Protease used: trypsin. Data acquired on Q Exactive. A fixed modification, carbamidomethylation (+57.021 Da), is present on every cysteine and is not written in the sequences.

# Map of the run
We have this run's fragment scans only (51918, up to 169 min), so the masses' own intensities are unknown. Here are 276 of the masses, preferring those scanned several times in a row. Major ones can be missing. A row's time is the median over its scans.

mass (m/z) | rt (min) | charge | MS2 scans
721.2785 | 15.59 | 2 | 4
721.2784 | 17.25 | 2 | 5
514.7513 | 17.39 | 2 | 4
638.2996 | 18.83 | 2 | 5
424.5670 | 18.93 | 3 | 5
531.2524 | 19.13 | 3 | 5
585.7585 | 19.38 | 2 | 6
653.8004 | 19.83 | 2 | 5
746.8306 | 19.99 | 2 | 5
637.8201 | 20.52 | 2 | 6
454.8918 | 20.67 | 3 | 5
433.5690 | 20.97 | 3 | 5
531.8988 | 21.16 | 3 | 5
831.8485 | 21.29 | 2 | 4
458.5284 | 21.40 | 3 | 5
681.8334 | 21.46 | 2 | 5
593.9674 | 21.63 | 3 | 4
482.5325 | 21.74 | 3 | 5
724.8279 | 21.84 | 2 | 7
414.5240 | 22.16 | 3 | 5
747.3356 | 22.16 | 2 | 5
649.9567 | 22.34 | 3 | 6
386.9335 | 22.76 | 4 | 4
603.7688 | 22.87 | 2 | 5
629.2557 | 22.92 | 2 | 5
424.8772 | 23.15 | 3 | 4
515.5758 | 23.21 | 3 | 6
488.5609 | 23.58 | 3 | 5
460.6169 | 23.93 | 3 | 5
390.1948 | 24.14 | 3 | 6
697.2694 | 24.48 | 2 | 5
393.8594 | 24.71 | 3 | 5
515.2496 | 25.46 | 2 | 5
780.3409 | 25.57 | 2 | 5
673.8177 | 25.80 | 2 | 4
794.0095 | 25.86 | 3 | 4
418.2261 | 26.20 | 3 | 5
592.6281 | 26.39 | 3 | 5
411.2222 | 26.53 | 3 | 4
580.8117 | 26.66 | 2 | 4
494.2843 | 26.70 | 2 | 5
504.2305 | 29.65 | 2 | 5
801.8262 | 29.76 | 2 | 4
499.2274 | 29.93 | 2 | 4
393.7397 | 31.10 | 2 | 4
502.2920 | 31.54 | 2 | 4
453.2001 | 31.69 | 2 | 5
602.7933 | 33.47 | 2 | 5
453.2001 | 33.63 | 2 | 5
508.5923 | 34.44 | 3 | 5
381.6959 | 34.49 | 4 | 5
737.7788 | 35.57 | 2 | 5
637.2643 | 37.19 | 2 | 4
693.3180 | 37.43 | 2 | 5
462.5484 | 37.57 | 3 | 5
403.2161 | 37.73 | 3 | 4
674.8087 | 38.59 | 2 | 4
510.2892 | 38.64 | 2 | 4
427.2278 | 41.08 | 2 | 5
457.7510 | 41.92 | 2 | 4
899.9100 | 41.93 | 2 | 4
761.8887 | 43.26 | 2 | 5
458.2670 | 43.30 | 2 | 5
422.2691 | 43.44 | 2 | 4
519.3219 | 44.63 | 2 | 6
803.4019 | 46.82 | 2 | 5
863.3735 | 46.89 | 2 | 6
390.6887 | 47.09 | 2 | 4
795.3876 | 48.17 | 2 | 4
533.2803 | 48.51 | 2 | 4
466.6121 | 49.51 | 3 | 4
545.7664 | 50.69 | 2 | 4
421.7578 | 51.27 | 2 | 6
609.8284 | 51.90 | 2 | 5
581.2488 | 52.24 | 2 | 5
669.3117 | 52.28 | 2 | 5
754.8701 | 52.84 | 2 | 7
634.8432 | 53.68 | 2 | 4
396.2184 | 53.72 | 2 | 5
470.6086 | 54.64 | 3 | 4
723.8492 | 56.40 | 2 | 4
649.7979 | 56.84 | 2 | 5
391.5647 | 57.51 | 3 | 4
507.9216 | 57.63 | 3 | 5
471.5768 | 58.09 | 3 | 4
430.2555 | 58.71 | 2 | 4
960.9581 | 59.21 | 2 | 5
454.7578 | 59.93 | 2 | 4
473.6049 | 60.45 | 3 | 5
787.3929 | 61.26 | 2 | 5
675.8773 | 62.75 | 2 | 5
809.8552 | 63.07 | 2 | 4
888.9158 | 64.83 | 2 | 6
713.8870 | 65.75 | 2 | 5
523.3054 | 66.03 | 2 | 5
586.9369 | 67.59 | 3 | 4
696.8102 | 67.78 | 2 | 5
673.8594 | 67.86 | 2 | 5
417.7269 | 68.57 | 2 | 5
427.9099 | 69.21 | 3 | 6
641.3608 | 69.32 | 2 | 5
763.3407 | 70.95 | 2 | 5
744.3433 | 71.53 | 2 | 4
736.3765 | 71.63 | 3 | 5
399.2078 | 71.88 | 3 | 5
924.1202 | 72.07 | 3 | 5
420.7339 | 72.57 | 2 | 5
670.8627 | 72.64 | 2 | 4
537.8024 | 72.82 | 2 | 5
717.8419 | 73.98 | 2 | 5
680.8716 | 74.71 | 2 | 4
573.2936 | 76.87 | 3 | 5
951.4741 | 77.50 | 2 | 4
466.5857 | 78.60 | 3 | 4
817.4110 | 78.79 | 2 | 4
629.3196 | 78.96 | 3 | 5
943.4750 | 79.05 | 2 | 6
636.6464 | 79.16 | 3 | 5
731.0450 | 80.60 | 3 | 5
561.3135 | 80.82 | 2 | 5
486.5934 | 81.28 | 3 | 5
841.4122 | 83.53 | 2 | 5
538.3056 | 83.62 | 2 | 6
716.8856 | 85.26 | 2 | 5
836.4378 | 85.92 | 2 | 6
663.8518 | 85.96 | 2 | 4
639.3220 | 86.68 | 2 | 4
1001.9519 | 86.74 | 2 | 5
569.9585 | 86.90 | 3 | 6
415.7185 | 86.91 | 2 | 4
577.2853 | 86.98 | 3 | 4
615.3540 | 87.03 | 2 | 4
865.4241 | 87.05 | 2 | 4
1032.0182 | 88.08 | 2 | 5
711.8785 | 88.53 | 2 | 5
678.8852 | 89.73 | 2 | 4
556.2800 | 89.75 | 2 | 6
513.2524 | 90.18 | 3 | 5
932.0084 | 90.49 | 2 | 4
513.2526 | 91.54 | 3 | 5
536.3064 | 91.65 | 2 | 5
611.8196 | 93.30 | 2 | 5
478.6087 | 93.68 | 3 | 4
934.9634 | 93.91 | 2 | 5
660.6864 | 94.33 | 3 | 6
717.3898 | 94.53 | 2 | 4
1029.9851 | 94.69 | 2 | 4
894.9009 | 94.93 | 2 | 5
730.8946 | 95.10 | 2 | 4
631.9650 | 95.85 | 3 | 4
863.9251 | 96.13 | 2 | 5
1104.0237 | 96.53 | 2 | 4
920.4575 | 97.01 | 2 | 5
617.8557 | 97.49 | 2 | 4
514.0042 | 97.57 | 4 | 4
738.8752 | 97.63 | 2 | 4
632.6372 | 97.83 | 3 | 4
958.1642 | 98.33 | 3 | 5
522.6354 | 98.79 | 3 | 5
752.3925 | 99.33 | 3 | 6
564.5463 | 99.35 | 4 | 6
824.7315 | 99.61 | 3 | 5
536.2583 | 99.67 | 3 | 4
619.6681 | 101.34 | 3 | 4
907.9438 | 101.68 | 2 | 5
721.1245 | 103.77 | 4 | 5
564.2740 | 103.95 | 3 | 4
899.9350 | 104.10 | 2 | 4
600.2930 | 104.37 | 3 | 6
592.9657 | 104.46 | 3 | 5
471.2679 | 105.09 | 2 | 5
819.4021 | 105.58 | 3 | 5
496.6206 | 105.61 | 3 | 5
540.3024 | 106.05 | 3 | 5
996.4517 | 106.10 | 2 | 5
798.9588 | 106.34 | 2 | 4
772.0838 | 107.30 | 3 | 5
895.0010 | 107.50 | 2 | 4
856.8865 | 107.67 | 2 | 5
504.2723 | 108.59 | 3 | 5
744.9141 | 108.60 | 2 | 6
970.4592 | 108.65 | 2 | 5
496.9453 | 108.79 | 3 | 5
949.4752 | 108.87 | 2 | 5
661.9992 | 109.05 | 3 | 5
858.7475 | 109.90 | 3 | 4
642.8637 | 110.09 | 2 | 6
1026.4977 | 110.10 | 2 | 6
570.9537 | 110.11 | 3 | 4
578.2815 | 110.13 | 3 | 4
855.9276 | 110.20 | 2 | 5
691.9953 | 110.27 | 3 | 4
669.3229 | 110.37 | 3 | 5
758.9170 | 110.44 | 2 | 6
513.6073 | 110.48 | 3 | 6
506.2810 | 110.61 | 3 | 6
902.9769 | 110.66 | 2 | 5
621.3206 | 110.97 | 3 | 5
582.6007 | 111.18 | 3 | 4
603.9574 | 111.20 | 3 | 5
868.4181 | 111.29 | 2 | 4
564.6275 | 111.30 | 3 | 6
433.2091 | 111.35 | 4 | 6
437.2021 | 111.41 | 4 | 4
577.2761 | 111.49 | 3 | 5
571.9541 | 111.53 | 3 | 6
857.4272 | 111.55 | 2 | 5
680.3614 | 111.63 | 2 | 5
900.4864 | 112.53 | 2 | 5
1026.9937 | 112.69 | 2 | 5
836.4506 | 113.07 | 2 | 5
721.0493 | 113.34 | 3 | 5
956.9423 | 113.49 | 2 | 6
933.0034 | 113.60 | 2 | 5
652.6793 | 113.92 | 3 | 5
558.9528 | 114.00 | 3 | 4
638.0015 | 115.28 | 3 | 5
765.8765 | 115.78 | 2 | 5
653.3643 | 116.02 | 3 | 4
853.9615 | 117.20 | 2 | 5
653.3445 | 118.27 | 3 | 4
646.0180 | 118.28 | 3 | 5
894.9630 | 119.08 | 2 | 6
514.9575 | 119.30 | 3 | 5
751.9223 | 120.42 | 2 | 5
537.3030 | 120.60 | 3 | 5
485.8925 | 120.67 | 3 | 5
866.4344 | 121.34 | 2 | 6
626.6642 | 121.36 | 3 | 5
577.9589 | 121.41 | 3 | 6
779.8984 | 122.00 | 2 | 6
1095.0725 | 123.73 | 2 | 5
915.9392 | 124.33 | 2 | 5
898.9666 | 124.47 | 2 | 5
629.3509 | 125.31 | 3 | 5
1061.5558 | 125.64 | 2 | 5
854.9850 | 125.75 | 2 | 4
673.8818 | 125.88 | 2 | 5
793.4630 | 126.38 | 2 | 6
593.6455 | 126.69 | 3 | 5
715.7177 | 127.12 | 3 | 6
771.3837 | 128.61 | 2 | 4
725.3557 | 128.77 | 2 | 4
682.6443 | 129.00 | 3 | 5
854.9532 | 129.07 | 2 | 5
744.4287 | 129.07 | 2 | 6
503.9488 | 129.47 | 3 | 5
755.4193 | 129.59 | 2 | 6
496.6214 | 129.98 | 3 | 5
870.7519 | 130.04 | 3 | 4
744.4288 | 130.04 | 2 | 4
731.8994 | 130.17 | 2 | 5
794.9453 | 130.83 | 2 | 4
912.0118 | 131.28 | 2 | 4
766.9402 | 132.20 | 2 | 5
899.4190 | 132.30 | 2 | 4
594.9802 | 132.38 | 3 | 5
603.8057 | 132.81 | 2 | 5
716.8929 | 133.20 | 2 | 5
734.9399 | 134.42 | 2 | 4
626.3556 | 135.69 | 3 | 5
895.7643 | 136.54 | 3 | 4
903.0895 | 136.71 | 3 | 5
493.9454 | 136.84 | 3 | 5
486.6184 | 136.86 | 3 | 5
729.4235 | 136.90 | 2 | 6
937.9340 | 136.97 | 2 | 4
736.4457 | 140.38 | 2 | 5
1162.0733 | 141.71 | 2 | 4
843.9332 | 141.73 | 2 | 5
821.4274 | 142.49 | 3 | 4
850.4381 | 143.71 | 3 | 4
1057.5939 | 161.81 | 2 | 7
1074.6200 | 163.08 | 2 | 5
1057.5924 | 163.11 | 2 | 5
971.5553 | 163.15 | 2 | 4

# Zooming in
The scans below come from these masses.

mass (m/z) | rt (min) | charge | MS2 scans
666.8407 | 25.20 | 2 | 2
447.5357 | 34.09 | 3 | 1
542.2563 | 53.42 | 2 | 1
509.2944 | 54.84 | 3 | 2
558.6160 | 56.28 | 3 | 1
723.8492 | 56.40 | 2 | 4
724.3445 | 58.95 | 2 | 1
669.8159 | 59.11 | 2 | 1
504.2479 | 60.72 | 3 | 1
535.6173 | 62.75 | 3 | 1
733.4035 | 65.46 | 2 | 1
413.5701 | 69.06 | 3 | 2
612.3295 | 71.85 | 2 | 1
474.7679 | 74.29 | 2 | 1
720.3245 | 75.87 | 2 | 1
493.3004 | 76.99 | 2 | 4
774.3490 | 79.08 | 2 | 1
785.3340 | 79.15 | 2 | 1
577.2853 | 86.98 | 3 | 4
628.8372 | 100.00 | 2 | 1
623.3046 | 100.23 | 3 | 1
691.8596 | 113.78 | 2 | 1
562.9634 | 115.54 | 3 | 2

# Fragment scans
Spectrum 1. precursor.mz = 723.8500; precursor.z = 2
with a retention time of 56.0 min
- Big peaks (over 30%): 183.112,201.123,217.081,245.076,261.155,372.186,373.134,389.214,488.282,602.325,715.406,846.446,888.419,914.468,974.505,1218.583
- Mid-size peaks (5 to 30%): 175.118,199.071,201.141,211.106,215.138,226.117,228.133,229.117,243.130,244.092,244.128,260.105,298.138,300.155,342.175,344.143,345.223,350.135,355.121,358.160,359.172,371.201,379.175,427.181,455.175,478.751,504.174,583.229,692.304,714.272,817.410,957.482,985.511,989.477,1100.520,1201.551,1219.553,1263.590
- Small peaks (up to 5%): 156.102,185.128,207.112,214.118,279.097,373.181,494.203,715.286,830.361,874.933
Hits: {"EVDEQMLNVQNK": "60%", "EVDEQMINVQNK": "35%"}
Interpreted peaks, taking the likeliest candidate: 201.123: a2; 211.106: b2-H2O; 214.118: internal NV; 217.081: internal DE-CO; 228.133: internal LN; 229.117: b2; 244.128: y2-NH3; 245.076: internal DE; 260.105: internal QM; 261.155: y2; 342.175: internal NVQ; 344.143: b3; 355.121: internal DEQ-H2O; 359.172: internal MLN; 371.201: y3-H2O; 372.186: y3-NH3; 373.134: internal DEQ; 389.214: y3; 455.175: b4-H2O; 488.282: y4; 504.174: internal DEQM; 583.229: b5-H2O; 602.325: y5; 714.272: b6-H2O; 715.406: y6; 846.446: y7; 957.482: y8-NH3; 974.505: y8; 1201.551: y10-NH3; 1218.583: y10

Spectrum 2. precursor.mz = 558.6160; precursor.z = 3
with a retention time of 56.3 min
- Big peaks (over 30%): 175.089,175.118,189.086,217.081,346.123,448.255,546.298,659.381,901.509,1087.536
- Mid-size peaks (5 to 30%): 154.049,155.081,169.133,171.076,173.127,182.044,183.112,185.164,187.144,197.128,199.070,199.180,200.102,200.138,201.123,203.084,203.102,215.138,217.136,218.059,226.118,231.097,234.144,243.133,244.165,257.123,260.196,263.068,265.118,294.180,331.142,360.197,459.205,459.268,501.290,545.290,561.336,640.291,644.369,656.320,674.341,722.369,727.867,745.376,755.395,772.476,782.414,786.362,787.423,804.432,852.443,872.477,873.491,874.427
Hits: {"MAQGAKPGEGGELPGFK": "99%"}
Interpreted peaks: 175.089: a2; 203.084: b2; 294.180: y2; 331.142: b3; 448.255: y4; 459.205: b5; 561.336: y5; 727.867: y15-NH3++; 804.432: y8; 1087.536: y11

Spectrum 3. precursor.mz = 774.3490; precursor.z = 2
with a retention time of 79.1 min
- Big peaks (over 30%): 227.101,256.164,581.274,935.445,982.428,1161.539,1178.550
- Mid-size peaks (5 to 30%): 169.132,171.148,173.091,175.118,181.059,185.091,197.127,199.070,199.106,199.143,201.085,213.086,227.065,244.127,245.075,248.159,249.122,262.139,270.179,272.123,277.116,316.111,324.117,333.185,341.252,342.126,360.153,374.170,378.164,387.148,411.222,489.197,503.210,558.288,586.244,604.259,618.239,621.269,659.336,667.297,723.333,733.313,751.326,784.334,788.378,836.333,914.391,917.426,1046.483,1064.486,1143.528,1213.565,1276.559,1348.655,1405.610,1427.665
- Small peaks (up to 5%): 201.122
Hits: {"AAEDPEFETFYTK": "99%"}
Interpreted peaks: 244.127: a3; 248.159: y2; 272.123: b3; 316.111: internal AED; 324.117: internal EDP-H2O; 342.126: internal EDP; 360.153: internal FET-H2O; 374.170: internal PEF; 378.164: internal FET; 387.148: b4; 411.222: y3; 489.197: internal DPEF; 503.210: internal PEFE; 558.288: y4; 581.274: y9++; 604.259: internal PEFET; 659.336: y5; 751.326: internal PEFETF; 788.378: y6; 917.426: y7-H2O; 935.445: y7; 1046.483: y8-H2O; 1064.486: y8; 1143.528: y9-H2O; 1161.539: y9; 1276.559: y10; 1405.610: y11

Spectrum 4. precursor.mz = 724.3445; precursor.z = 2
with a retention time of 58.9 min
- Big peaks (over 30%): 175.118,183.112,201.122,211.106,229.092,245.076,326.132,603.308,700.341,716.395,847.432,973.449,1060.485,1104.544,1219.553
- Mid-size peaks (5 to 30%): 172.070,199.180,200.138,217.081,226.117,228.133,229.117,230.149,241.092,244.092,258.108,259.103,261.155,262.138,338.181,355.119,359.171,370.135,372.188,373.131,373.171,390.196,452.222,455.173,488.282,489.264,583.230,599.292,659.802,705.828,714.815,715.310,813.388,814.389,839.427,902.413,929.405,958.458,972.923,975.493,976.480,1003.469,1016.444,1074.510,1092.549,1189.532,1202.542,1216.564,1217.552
Hits: {"EVDEQMINVQN[Deamidated]K": "45%", "EVDEQMLNVQN[Deamidated]K": "40%", "none of these": "15%"}
Interpreted peaks, taking the likeliest candidate: 201.122: a2; 211.106: b2-H2O; 229.117: b2; 262.138: y2; 326.132: b3-H2O; 359.171: internal MIN; 372.188: y3-H2O; 373.131: internal DEQ; 373.171: y3-NH3; 390.196: y3; 455.173: b4-H2O; 489.264: y4; 583.230: b5-H2O; 603.308: y5; 716.395: y6; 847.432: y7; 958.458: y8-NH3; 975.493: y8; 1104.544: y9; 1202.542: y10-NH3; 1219.553: y10

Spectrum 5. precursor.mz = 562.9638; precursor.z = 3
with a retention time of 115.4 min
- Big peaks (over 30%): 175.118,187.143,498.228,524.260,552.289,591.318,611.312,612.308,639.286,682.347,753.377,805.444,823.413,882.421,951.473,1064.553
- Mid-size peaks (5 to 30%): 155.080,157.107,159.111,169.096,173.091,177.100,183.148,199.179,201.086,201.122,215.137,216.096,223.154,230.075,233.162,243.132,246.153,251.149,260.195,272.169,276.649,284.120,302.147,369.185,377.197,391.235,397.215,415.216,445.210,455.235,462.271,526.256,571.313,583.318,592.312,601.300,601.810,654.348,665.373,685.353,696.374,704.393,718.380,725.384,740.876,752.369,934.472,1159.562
Hits: {"APGFIHLQALDFMAR": "99%"}
Interpreted peaks: 157.107: y1-H2O; 169.096: b2; 175.118: y1; 246.153: y2; 302.147: internal PGF; 377.197: y3; 455.235: internal GFIH; 524.260: y4; 552.289: internal PGFIH; 592.312: y10-H2O++; 601.300: y10++; 639.286: y5; 665.373: internal PGFIHL; 752.369: y6; 823.413: y7; 951.473: y8; 1064.553: y9

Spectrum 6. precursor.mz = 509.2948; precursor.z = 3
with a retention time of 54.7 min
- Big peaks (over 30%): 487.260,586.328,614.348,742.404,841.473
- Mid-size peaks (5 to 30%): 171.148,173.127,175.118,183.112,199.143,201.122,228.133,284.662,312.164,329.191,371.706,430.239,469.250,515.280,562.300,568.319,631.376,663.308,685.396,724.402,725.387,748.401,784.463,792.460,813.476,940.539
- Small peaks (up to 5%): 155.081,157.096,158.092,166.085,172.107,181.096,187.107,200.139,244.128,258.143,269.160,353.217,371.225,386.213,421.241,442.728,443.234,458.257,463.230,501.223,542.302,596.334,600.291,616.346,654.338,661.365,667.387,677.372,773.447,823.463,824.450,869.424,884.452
Hits: {"KVEAGQQVVVGTPGR picked at isotope +1": "90%"}
Interpreted peaks: 155.081: internal PG; 157.096: internal VG; 158.092: y1-NH3; 171.148: internal VV-CO; 175.118: y1; 199.143: internal VV; 200.139: internal QV-CO; 228.133: internal QV; 258.143: internal VGT; 284.662: y6-H2O++; 312.164: y3-NH3; 329.191: y3; 430.239: y4; 469.250: y5-H2O; 487.260: y5; 568.319: y6-H2O; 586.328: y6; 667.387: y7-H2O; 685.396: y7; 784.463: y8

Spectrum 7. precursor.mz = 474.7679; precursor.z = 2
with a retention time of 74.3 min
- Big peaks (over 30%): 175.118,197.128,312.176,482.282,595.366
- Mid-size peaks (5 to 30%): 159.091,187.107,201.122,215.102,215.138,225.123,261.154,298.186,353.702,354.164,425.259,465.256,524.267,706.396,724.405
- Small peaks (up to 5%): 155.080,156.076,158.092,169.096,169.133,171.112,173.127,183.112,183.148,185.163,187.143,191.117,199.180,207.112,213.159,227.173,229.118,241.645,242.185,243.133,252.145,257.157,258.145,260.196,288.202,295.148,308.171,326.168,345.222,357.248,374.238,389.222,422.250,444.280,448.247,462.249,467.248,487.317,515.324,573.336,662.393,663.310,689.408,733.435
Hits: {"[Gln->pyro-Glu]-QLELGLHR": "99%"}
Interpreted peaks: 158.092: y1-NH3; 171.112: internal LG; 175.118: y1; 197.128: a2; 207.112: b2-H2O; 215.138: internal LE-CO; 225.123: b2; 241.645: y4++; 243.133: internal LE; 295.148: y2-NH3; 298.186: y5++; 308.171: internal GLH; 312.176: y2; 326.168: a3; 353.702: y6-H2O++; 354.164: b3; 425.259: y3; 465.256: y4-NH3; 467.248: b4; 482.282: y4; 524.267: b5; 595.366: y5; 706.396: y6-H2O; 724.405: y6

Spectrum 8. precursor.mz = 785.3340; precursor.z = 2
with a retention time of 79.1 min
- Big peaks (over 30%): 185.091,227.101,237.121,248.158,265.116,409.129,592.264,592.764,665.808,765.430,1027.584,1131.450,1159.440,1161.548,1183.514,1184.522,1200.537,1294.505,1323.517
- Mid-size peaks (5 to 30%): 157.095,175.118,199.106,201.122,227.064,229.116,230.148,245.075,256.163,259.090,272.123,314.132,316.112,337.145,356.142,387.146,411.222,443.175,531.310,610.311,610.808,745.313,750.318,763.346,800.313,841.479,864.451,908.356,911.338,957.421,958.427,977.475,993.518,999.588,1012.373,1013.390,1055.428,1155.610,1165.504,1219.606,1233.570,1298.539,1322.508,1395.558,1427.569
Relative to scan 3, the neutral mass is about 21.97 Da heavier. The peaks in common include that scan's b3, b4, y2 and y3. Shifted by that mass, divided by the ion's charge: that scan's y7 to 957.421, y9 to 1183.514, y9++ to 592.264, y10 to 1298.539, y11 to 1427.569.
Hits: {"AAEDPEFETFYTK + a sodium ion in place of a proton (+21.982 Da) (site open)": "90%"}
Interpreted peaks: 230.148: y2-H2O; 248.158: y2; 272.123: b3; 316.112: internal AED; 387.146: b4; 411.222: y3; 592.264: y9++; 592.764: y9++ isotope; 911.338: b8; 957.421: y7; 958.427: y7 isotope; 1012.373: b9; 1131.450: a10; 1159.440: b10; 1165.504: y9-H2O; 1183.514: y9; 1184.522: y9 isotope; 1294.505: a11; 1298.539: y10; 1322.508: b11; 1323.517: b11 isotope; 1427.569: y11

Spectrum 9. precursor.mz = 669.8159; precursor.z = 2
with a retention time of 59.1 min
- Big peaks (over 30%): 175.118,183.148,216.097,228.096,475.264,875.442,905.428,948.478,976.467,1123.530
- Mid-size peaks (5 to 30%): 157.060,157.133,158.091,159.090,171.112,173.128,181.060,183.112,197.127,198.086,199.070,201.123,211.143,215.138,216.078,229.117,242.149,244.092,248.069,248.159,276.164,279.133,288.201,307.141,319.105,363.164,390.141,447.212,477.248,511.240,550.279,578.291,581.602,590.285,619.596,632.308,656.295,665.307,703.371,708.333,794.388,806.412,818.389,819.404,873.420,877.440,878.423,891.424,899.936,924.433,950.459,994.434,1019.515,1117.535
Hits: {"SQFASDLDQATR": "99%"}
Interpreted peaks: 158.091: y1-NH3; 175.118: y1; 198.086: b2-H2O; 199.070: b2-NH3; 216.097: b2; 276.164: y2; 363.164: b3; 475.264: y4; 590.285: y5; 703.371: y6; 818.389: y7; 905.428: y8; 976.467: y9; 1123.530: y10

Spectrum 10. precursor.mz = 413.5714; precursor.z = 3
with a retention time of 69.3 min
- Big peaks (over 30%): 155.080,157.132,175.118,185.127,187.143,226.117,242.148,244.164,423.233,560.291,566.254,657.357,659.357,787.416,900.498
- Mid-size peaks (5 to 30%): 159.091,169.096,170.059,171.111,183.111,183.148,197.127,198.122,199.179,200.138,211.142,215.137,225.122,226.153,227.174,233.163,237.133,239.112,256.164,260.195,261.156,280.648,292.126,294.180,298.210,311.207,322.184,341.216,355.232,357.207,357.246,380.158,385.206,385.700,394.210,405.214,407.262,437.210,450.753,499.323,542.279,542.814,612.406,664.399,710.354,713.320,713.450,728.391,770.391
Hits: {"GPAILQVHTFR": "99%"}
Interpreted peaks: 155.080: b2; 157.132: internal AI-CO; 169.096: internal PA; 175.118: y1; 185.127: internal AI; 198.122: a3; 199.179: internal IL-CO; 226.117: b3; 227.174: internal IL; 237.133: internal VH; 239.112: internal HT; 242.148: internal LQ; 280.648: y4++; 298.210: internal AIL; 322.184: y2; 341.216: internal LQV; 355.232: internal ILQ; 385.206: y6-H2O++; 385.700: y6-NH3++; 394.210: y6++; 423.233: y3; 450.753: y7++; 542.279: y4-H2O; 542.814: y9++; 560.291: y4; 659.357: y5; 770.391: y6-NH3; 787.416: y6; 900.498: y7

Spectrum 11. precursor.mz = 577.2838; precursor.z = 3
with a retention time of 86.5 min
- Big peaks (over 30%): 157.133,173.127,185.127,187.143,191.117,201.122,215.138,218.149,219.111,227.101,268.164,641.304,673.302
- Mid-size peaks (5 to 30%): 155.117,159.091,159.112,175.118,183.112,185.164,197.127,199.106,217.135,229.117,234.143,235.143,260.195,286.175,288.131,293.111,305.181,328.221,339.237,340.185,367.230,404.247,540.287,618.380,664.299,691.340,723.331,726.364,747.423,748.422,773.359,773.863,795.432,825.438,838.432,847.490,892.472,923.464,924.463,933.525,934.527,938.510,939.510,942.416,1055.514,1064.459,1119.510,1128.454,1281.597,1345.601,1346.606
Hits: {"ALTVPELTQQM[Oxidation]FDAK, carrying a sodium ion in place of a proton (+21.982 Da) at an undetermined site": "25%", "none of these": "75%"}
Interpreted peaks: 157.133: a2; 185.127: b2; 201.122: y2-NH3; 218.149: y2; 268.164: b3-H2O; 286.175: b3; 340.185: internal PEL; 367.230: b4-H2O; 641.304: y11-CH4SO++; 664.299: y11-H2O++; 673.302: y11++; 773.359: y13++; 773.863: y13++ isotope; 1055.514: y9-CH4SO; 1119.510: y9; 1281.597: y11-CH4SO; 1345.601: y11; 1346.606: y11 isotope

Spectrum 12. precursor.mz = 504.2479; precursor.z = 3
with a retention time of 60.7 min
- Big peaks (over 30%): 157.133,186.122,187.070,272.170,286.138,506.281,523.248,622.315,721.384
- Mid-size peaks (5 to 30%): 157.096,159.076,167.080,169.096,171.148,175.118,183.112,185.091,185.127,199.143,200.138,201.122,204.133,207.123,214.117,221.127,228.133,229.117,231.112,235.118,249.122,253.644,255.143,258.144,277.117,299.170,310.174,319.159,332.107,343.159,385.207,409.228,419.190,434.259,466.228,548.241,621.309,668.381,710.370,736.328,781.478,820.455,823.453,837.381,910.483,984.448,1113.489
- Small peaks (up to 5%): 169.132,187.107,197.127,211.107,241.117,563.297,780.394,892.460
Hits: {"ALNVEFTDDPHPR": "99%"}
Interpreted peaks: 157.133: a2; 175.118: y1; 185.127: b2; 253.644: y4++; 255.143: y2-NH3; 272.170: y2; 299.170: b3; 332.107: internal TDD; 343.159: internal NVE; 409.228: y3; 419.190: y7++; 506.281: y4; 548.241: y9-H2O++; 621.309: y5; 736.328: y6; 837.381: y7; 984.448: y8; 1113.489: y9

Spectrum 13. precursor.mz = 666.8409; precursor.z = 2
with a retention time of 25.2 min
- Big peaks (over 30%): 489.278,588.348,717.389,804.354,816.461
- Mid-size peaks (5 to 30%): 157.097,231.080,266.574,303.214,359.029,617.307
Hits: {"VGGSSEVEVGERK": "99%"}
Interpreted peaks: 157.097: b2; 303.214: y2; 489.278: y4; 588.348: y5; 617.307: y12++; 717.389: y6; 816.461: y7

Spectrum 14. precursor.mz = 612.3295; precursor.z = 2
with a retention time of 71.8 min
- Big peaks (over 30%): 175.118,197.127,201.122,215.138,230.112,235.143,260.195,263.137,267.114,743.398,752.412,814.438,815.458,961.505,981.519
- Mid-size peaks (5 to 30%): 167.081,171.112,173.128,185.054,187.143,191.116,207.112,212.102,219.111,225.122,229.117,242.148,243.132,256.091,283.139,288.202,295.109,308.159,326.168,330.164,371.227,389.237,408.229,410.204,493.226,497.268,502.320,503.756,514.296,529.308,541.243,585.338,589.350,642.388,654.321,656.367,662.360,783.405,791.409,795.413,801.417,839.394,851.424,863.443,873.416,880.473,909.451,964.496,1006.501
Hits: {"VYFASAAPEIR": "90%"}
Interpreted peaks: 175.118: y1; 212.102: internal ASA-H2O; 230.112: internal ASA; 235.143: a2; 263.137: b2; 288.202: y2; 410.204: b3; 497.268: y4-NH3; 514.296: y4; 585.338: y5; 656.367: y6; 743.398: y7; 814.438: y8; 961.505: y9

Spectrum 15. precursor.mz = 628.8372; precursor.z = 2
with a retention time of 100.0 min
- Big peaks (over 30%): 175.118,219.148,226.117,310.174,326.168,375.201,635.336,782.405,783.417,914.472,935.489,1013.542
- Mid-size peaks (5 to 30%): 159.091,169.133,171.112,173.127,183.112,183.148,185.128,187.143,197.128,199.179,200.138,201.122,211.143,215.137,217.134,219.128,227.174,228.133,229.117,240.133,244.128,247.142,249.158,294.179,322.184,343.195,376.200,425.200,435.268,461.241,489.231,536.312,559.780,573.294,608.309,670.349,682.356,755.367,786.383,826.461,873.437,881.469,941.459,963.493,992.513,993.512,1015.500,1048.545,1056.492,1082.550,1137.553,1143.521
Hits: {"FVQVFPLDYK picked at isotope +1": "90%"}
Interpreted peaks: 219.148: a2; 247.142: b2; 310.174: y2; 326.168: internal PLD; 375.201: b3; 425.200: y3; 489.231: internal PLDY; 635.336: y5; 782.405: y6; 881.469: y7

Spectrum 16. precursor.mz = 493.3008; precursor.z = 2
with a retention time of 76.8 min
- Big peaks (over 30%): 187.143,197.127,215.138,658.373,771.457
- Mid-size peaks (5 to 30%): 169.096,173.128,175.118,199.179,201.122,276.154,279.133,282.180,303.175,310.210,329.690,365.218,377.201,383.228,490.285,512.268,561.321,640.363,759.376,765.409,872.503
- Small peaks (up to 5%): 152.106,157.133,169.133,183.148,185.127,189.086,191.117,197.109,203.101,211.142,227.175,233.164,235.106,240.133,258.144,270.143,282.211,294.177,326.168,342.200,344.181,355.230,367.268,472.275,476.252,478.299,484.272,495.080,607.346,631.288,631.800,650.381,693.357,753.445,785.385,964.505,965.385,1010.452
Hits: {"ITLPALTEK": "99%"}
Interpreted peaks: 157.133: internal AL-CO; 169.096: internal PA; 183.148: internal LP-CO; 185.127: internal AL; 187.143: a2; 197.127: b2-H2O; 211.142: internal LP; 215.138: b2; 258.144: y2-H2O; 276.154: y2; 282.180: internal LPA; 310.210: b3-H2O; 326.168: internal LTE-H2O; 329.690: y6++; 344.181: internal LTE; 377.201: y3; 383.228: internal TLPA; 472.275: y4-H2O; 478.299: b5-H2O; 490.285: y4; 512.268: internal PALTE; 561.321: y5; 640.363: y6-H2O; 658.373: y6; 753.445: y7-H2O; 771.457: y7; 872.503: y8

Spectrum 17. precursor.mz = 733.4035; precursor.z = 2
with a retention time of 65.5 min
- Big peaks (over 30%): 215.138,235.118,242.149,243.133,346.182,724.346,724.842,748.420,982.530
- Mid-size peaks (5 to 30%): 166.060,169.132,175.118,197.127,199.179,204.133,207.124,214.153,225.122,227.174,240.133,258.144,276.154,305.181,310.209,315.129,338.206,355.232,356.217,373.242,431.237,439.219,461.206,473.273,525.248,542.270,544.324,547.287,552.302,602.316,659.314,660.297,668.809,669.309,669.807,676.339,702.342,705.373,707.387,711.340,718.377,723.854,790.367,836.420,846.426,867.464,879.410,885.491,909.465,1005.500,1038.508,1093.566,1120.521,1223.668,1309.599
Hits: {"ELLQPHPVLYEK": "99%"}
Interpreted peaks: 169.132: internal PV-CO; 197.127: internal PV; 199.179: internal LL-CO; 207.124: internal PH-CO; 214.153: internal LQ-CO; 215.138: a2; 225.122: b2-H2O; 227.174: internal LL; 235.118: internal PH; 242.149: internal LQ; 243.133: b2; 258.144: y2-H2O; 276.154: y2; 310.209: internal PVL; 338.206: b3-H2O; 355.232: internal LLQ; 356.217: b3; 431.237: internal PHPV; 439.219: y3; 473.273: internal PVLY; 544.324: internal PHPVL; 547.287: y9-NH3++; 552.302: y4; 602.316: internal PVLYE; 707.387: internal PHPVLY; 718.377: b6; 748.420: y6; 867.464: y7-H2O; 982.530: y8; 1093.566: y9-NH3; 1223.668: y10

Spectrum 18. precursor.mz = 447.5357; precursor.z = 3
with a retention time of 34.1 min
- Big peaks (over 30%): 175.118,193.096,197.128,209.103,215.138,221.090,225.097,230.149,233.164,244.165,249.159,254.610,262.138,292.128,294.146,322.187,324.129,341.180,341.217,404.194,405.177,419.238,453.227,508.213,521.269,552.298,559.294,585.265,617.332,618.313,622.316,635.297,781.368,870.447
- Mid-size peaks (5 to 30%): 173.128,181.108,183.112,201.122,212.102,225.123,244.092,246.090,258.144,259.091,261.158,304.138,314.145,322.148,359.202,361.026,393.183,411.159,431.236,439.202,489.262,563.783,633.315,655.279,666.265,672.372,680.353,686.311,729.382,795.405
Hits: {"PSHADFTYQM[Oxidation]K": "99%"}
Interpreted peaks: 230.149: y2-CH4SO; 254.610: b5++; 294.146: y2; 304.138: b3-H2O; 322.148: b3; 393.183: b4; 404.194: y3-H2O; 405.177: y3-NH3; 508.213: b5; 521.269: y4-CH4SO; 585.265: y4; 622.316: y5-CH4SO; 655.279: b6; 686.311: y5

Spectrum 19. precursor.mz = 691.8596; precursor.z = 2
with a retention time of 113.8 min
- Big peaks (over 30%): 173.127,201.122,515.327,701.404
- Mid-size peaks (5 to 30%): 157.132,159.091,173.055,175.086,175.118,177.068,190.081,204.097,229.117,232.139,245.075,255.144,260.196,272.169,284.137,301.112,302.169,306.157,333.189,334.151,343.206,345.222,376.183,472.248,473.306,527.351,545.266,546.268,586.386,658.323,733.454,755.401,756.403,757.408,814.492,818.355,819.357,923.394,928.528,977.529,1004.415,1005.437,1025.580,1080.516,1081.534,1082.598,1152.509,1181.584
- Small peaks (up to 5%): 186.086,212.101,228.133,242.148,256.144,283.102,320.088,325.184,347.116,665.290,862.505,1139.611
Hits: {"N[Deamidated]GQGPNLWGIIGR": "98%"}
Interpreted peaks: 159.091: imm. W; 173.055: b2; 175.118: y1; 232.139: y2; 283.102: b3-H2O; 301.112: b3; 325.184: internal PNL; 345.222: y3; 515.327: y5; 665.290: b7-NH3; 701.404: y6; 814.492: y7; 928.528: y8; 1025.580: y9; 1082.598: y10

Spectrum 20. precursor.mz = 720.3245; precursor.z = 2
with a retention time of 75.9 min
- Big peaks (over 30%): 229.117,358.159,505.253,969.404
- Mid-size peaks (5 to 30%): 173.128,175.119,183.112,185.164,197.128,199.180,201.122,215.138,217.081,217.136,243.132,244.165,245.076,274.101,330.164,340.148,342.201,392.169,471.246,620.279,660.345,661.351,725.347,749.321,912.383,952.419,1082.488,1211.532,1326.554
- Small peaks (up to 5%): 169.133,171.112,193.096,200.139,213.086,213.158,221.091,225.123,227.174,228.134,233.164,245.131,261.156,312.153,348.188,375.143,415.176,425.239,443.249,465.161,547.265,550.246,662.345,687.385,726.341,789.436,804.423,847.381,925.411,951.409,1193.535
Hits: {"LDEIDKM[Oxidation]SADMR": "25%", "LDEIDKMSADM[Oxidation]R": "20%", "none of these": "55%"}
Interpreted peaks, taking the likeliest candidate: 175.119: y1; 201.122: a2; 215.138: internal EI-CO; 217.081: internal DE-CO; 225.123: internal EI-H2O; 229.117: b2; 243.132: internal EI; 245.076: internal DE; 274.101: internal SAD; 330.164: a3; 340.148: b3-H2O; 358.159: b3; 443.249: a4; 471.246: b4; 951.409: y8-H2O; 969.404: y8; 1082.488: y9; 1193.535: y10-H2O; 1211.532: y10; 1326.554: y11

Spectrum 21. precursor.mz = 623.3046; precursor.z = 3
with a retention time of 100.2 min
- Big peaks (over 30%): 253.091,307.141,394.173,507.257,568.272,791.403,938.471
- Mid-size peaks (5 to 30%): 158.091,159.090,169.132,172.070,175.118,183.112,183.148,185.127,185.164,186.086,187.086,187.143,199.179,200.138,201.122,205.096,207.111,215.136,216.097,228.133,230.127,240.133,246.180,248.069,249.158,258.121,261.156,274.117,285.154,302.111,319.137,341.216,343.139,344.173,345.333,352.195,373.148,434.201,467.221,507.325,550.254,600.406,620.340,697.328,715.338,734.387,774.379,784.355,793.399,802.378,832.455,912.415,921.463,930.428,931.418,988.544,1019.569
Hits: {"TLHDTFSQFGNILSCK": "99%"}
Interpreted peaks: 172.070: internal GN; 183.112: internal LS-H2O; 187.143: a2; 200.138: internal NI-CO; 201.122: internal LS; 205.096: internal FG; 215.136: b2; 216.097: internal SQ; 228.133: internal NI; 248.069: internal SC; 253.091: internal HD; 285.154: internal GNI; 307.141: y2; 319.137: internal FGN; 341.216: internal NIL; 352.195: b3; 394.173: y3; 467.221: b4; 507.257: y4; 550.254: b5-H2O; 568.272: b5; 620.340: y5; 697.328: b6-H2O; 715.338: b6; 734.387: y6; 774.379: y7-NH3; 784.355: b7-H2O; 791.403: y7; 912.415: b8-H2O; 930.428: b8; 938.471: y8

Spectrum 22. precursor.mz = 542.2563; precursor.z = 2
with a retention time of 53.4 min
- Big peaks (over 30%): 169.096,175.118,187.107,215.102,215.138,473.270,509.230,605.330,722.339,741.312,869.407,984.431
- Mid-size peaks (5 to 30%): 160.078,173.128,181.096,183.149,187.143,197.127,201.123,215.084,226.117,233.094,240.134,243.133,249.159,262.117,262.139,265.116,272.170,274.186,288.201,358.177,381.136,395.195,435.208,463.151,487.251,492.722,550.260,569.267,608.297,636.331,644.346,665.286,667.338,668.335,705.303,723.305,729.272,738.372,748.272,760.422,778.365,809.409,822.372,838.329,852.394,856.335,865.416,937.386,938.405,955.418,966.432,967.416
Hits: none found

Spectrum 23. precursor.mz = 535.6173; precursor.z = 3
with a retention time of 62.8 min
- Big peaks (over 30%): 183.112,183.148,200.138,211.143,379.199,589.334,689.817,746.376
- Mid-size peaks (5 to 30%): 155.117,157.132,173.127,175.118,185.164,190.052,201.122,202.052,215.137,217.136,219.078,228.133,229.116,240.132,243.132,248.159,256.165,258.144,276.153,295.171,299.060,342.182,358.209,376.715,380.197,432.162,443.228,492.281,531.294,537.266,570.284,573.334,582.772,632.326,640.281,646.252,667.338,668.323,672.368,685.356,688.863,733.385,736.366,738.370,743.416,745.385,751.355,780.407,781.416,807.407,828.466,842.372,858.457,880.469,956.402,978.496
Hits: {"Q[Deamidated]KALEQVAM[Oxidation]PIMTK": "70%", "QKALEQ[Deamidated]VAM[Oxidation]PIMTK": "20%"}
Interpreted peaks, taking the likeliest candidate: 240.132: b2-H2O; 248.159: y2; 258.144: b2; 295.171: y5++; 342.182: internal PIM; 379.199: y3; 443.228: internal PIMT; 492.281: y4; 589.334: y5; 672.368: y6-CH4SO; 736.366: y6; 807.407: y7

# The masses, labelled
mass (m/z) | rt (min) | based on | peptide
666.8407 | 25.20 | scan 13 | VGGSSEVEVGERK
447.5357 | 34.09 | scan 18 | PSHADFTYQM[Oxidation]K
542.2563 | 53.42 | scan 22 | unassigned
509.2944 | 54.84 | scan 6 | KVEAGQQVVVGTPGR picked at isotope +1
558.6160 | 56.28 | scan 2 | MAQGAKPGEGGELPGFK
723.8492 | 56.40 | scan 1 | EVDEQMLNVQNK (I or L uncertain)
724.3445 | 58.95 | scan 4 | EVDEQMINVQN[Deamidated]K (I or L uncertain)
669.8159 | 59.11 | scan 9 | SQFASDLDQATR
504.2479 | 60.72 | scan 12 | ALNVEFTDDPHPR
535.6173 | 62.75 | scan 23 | Q[Deamidated]KALEQVAM[Oxidation]PIMTK (site uncertain)
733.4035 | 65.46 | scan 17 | ELLQPHPVLYEK
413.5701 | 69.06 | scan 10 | GPAILQVHTFR
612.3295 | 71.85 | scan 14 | VYFASAAPEIR
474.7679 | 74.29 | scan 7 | [Gln->pyro-Glu]-QLELGLHR
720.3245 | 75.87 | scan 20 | LDEIDKM[Oxidation]SADMR (only a guess)
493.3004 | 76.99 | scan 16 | ITLPALTEK
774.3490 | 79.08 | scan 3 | AAEDPEFETFYTK
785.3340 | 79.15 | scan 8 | AAEDPEFETFYTK and a sodium ion in place of a proton (+21.982 Da), position not fixed by the fragments
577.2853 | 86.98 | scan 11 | ALTVPELTQQM[Oxidation]FDAK, carrying a sodium ion in place of a proton (+21.982 Da) at an undetermined site (only a guess)
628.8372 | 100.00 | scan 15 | FVQVFPLDYK picked at isotope +1
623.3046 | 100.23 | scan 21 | TLHDTFSQFGNILSCK
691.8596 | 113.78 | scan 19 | N[Deamidated]GQGPNLWGIIGR
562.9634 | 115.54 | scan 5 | APGFIHLQALDFMAR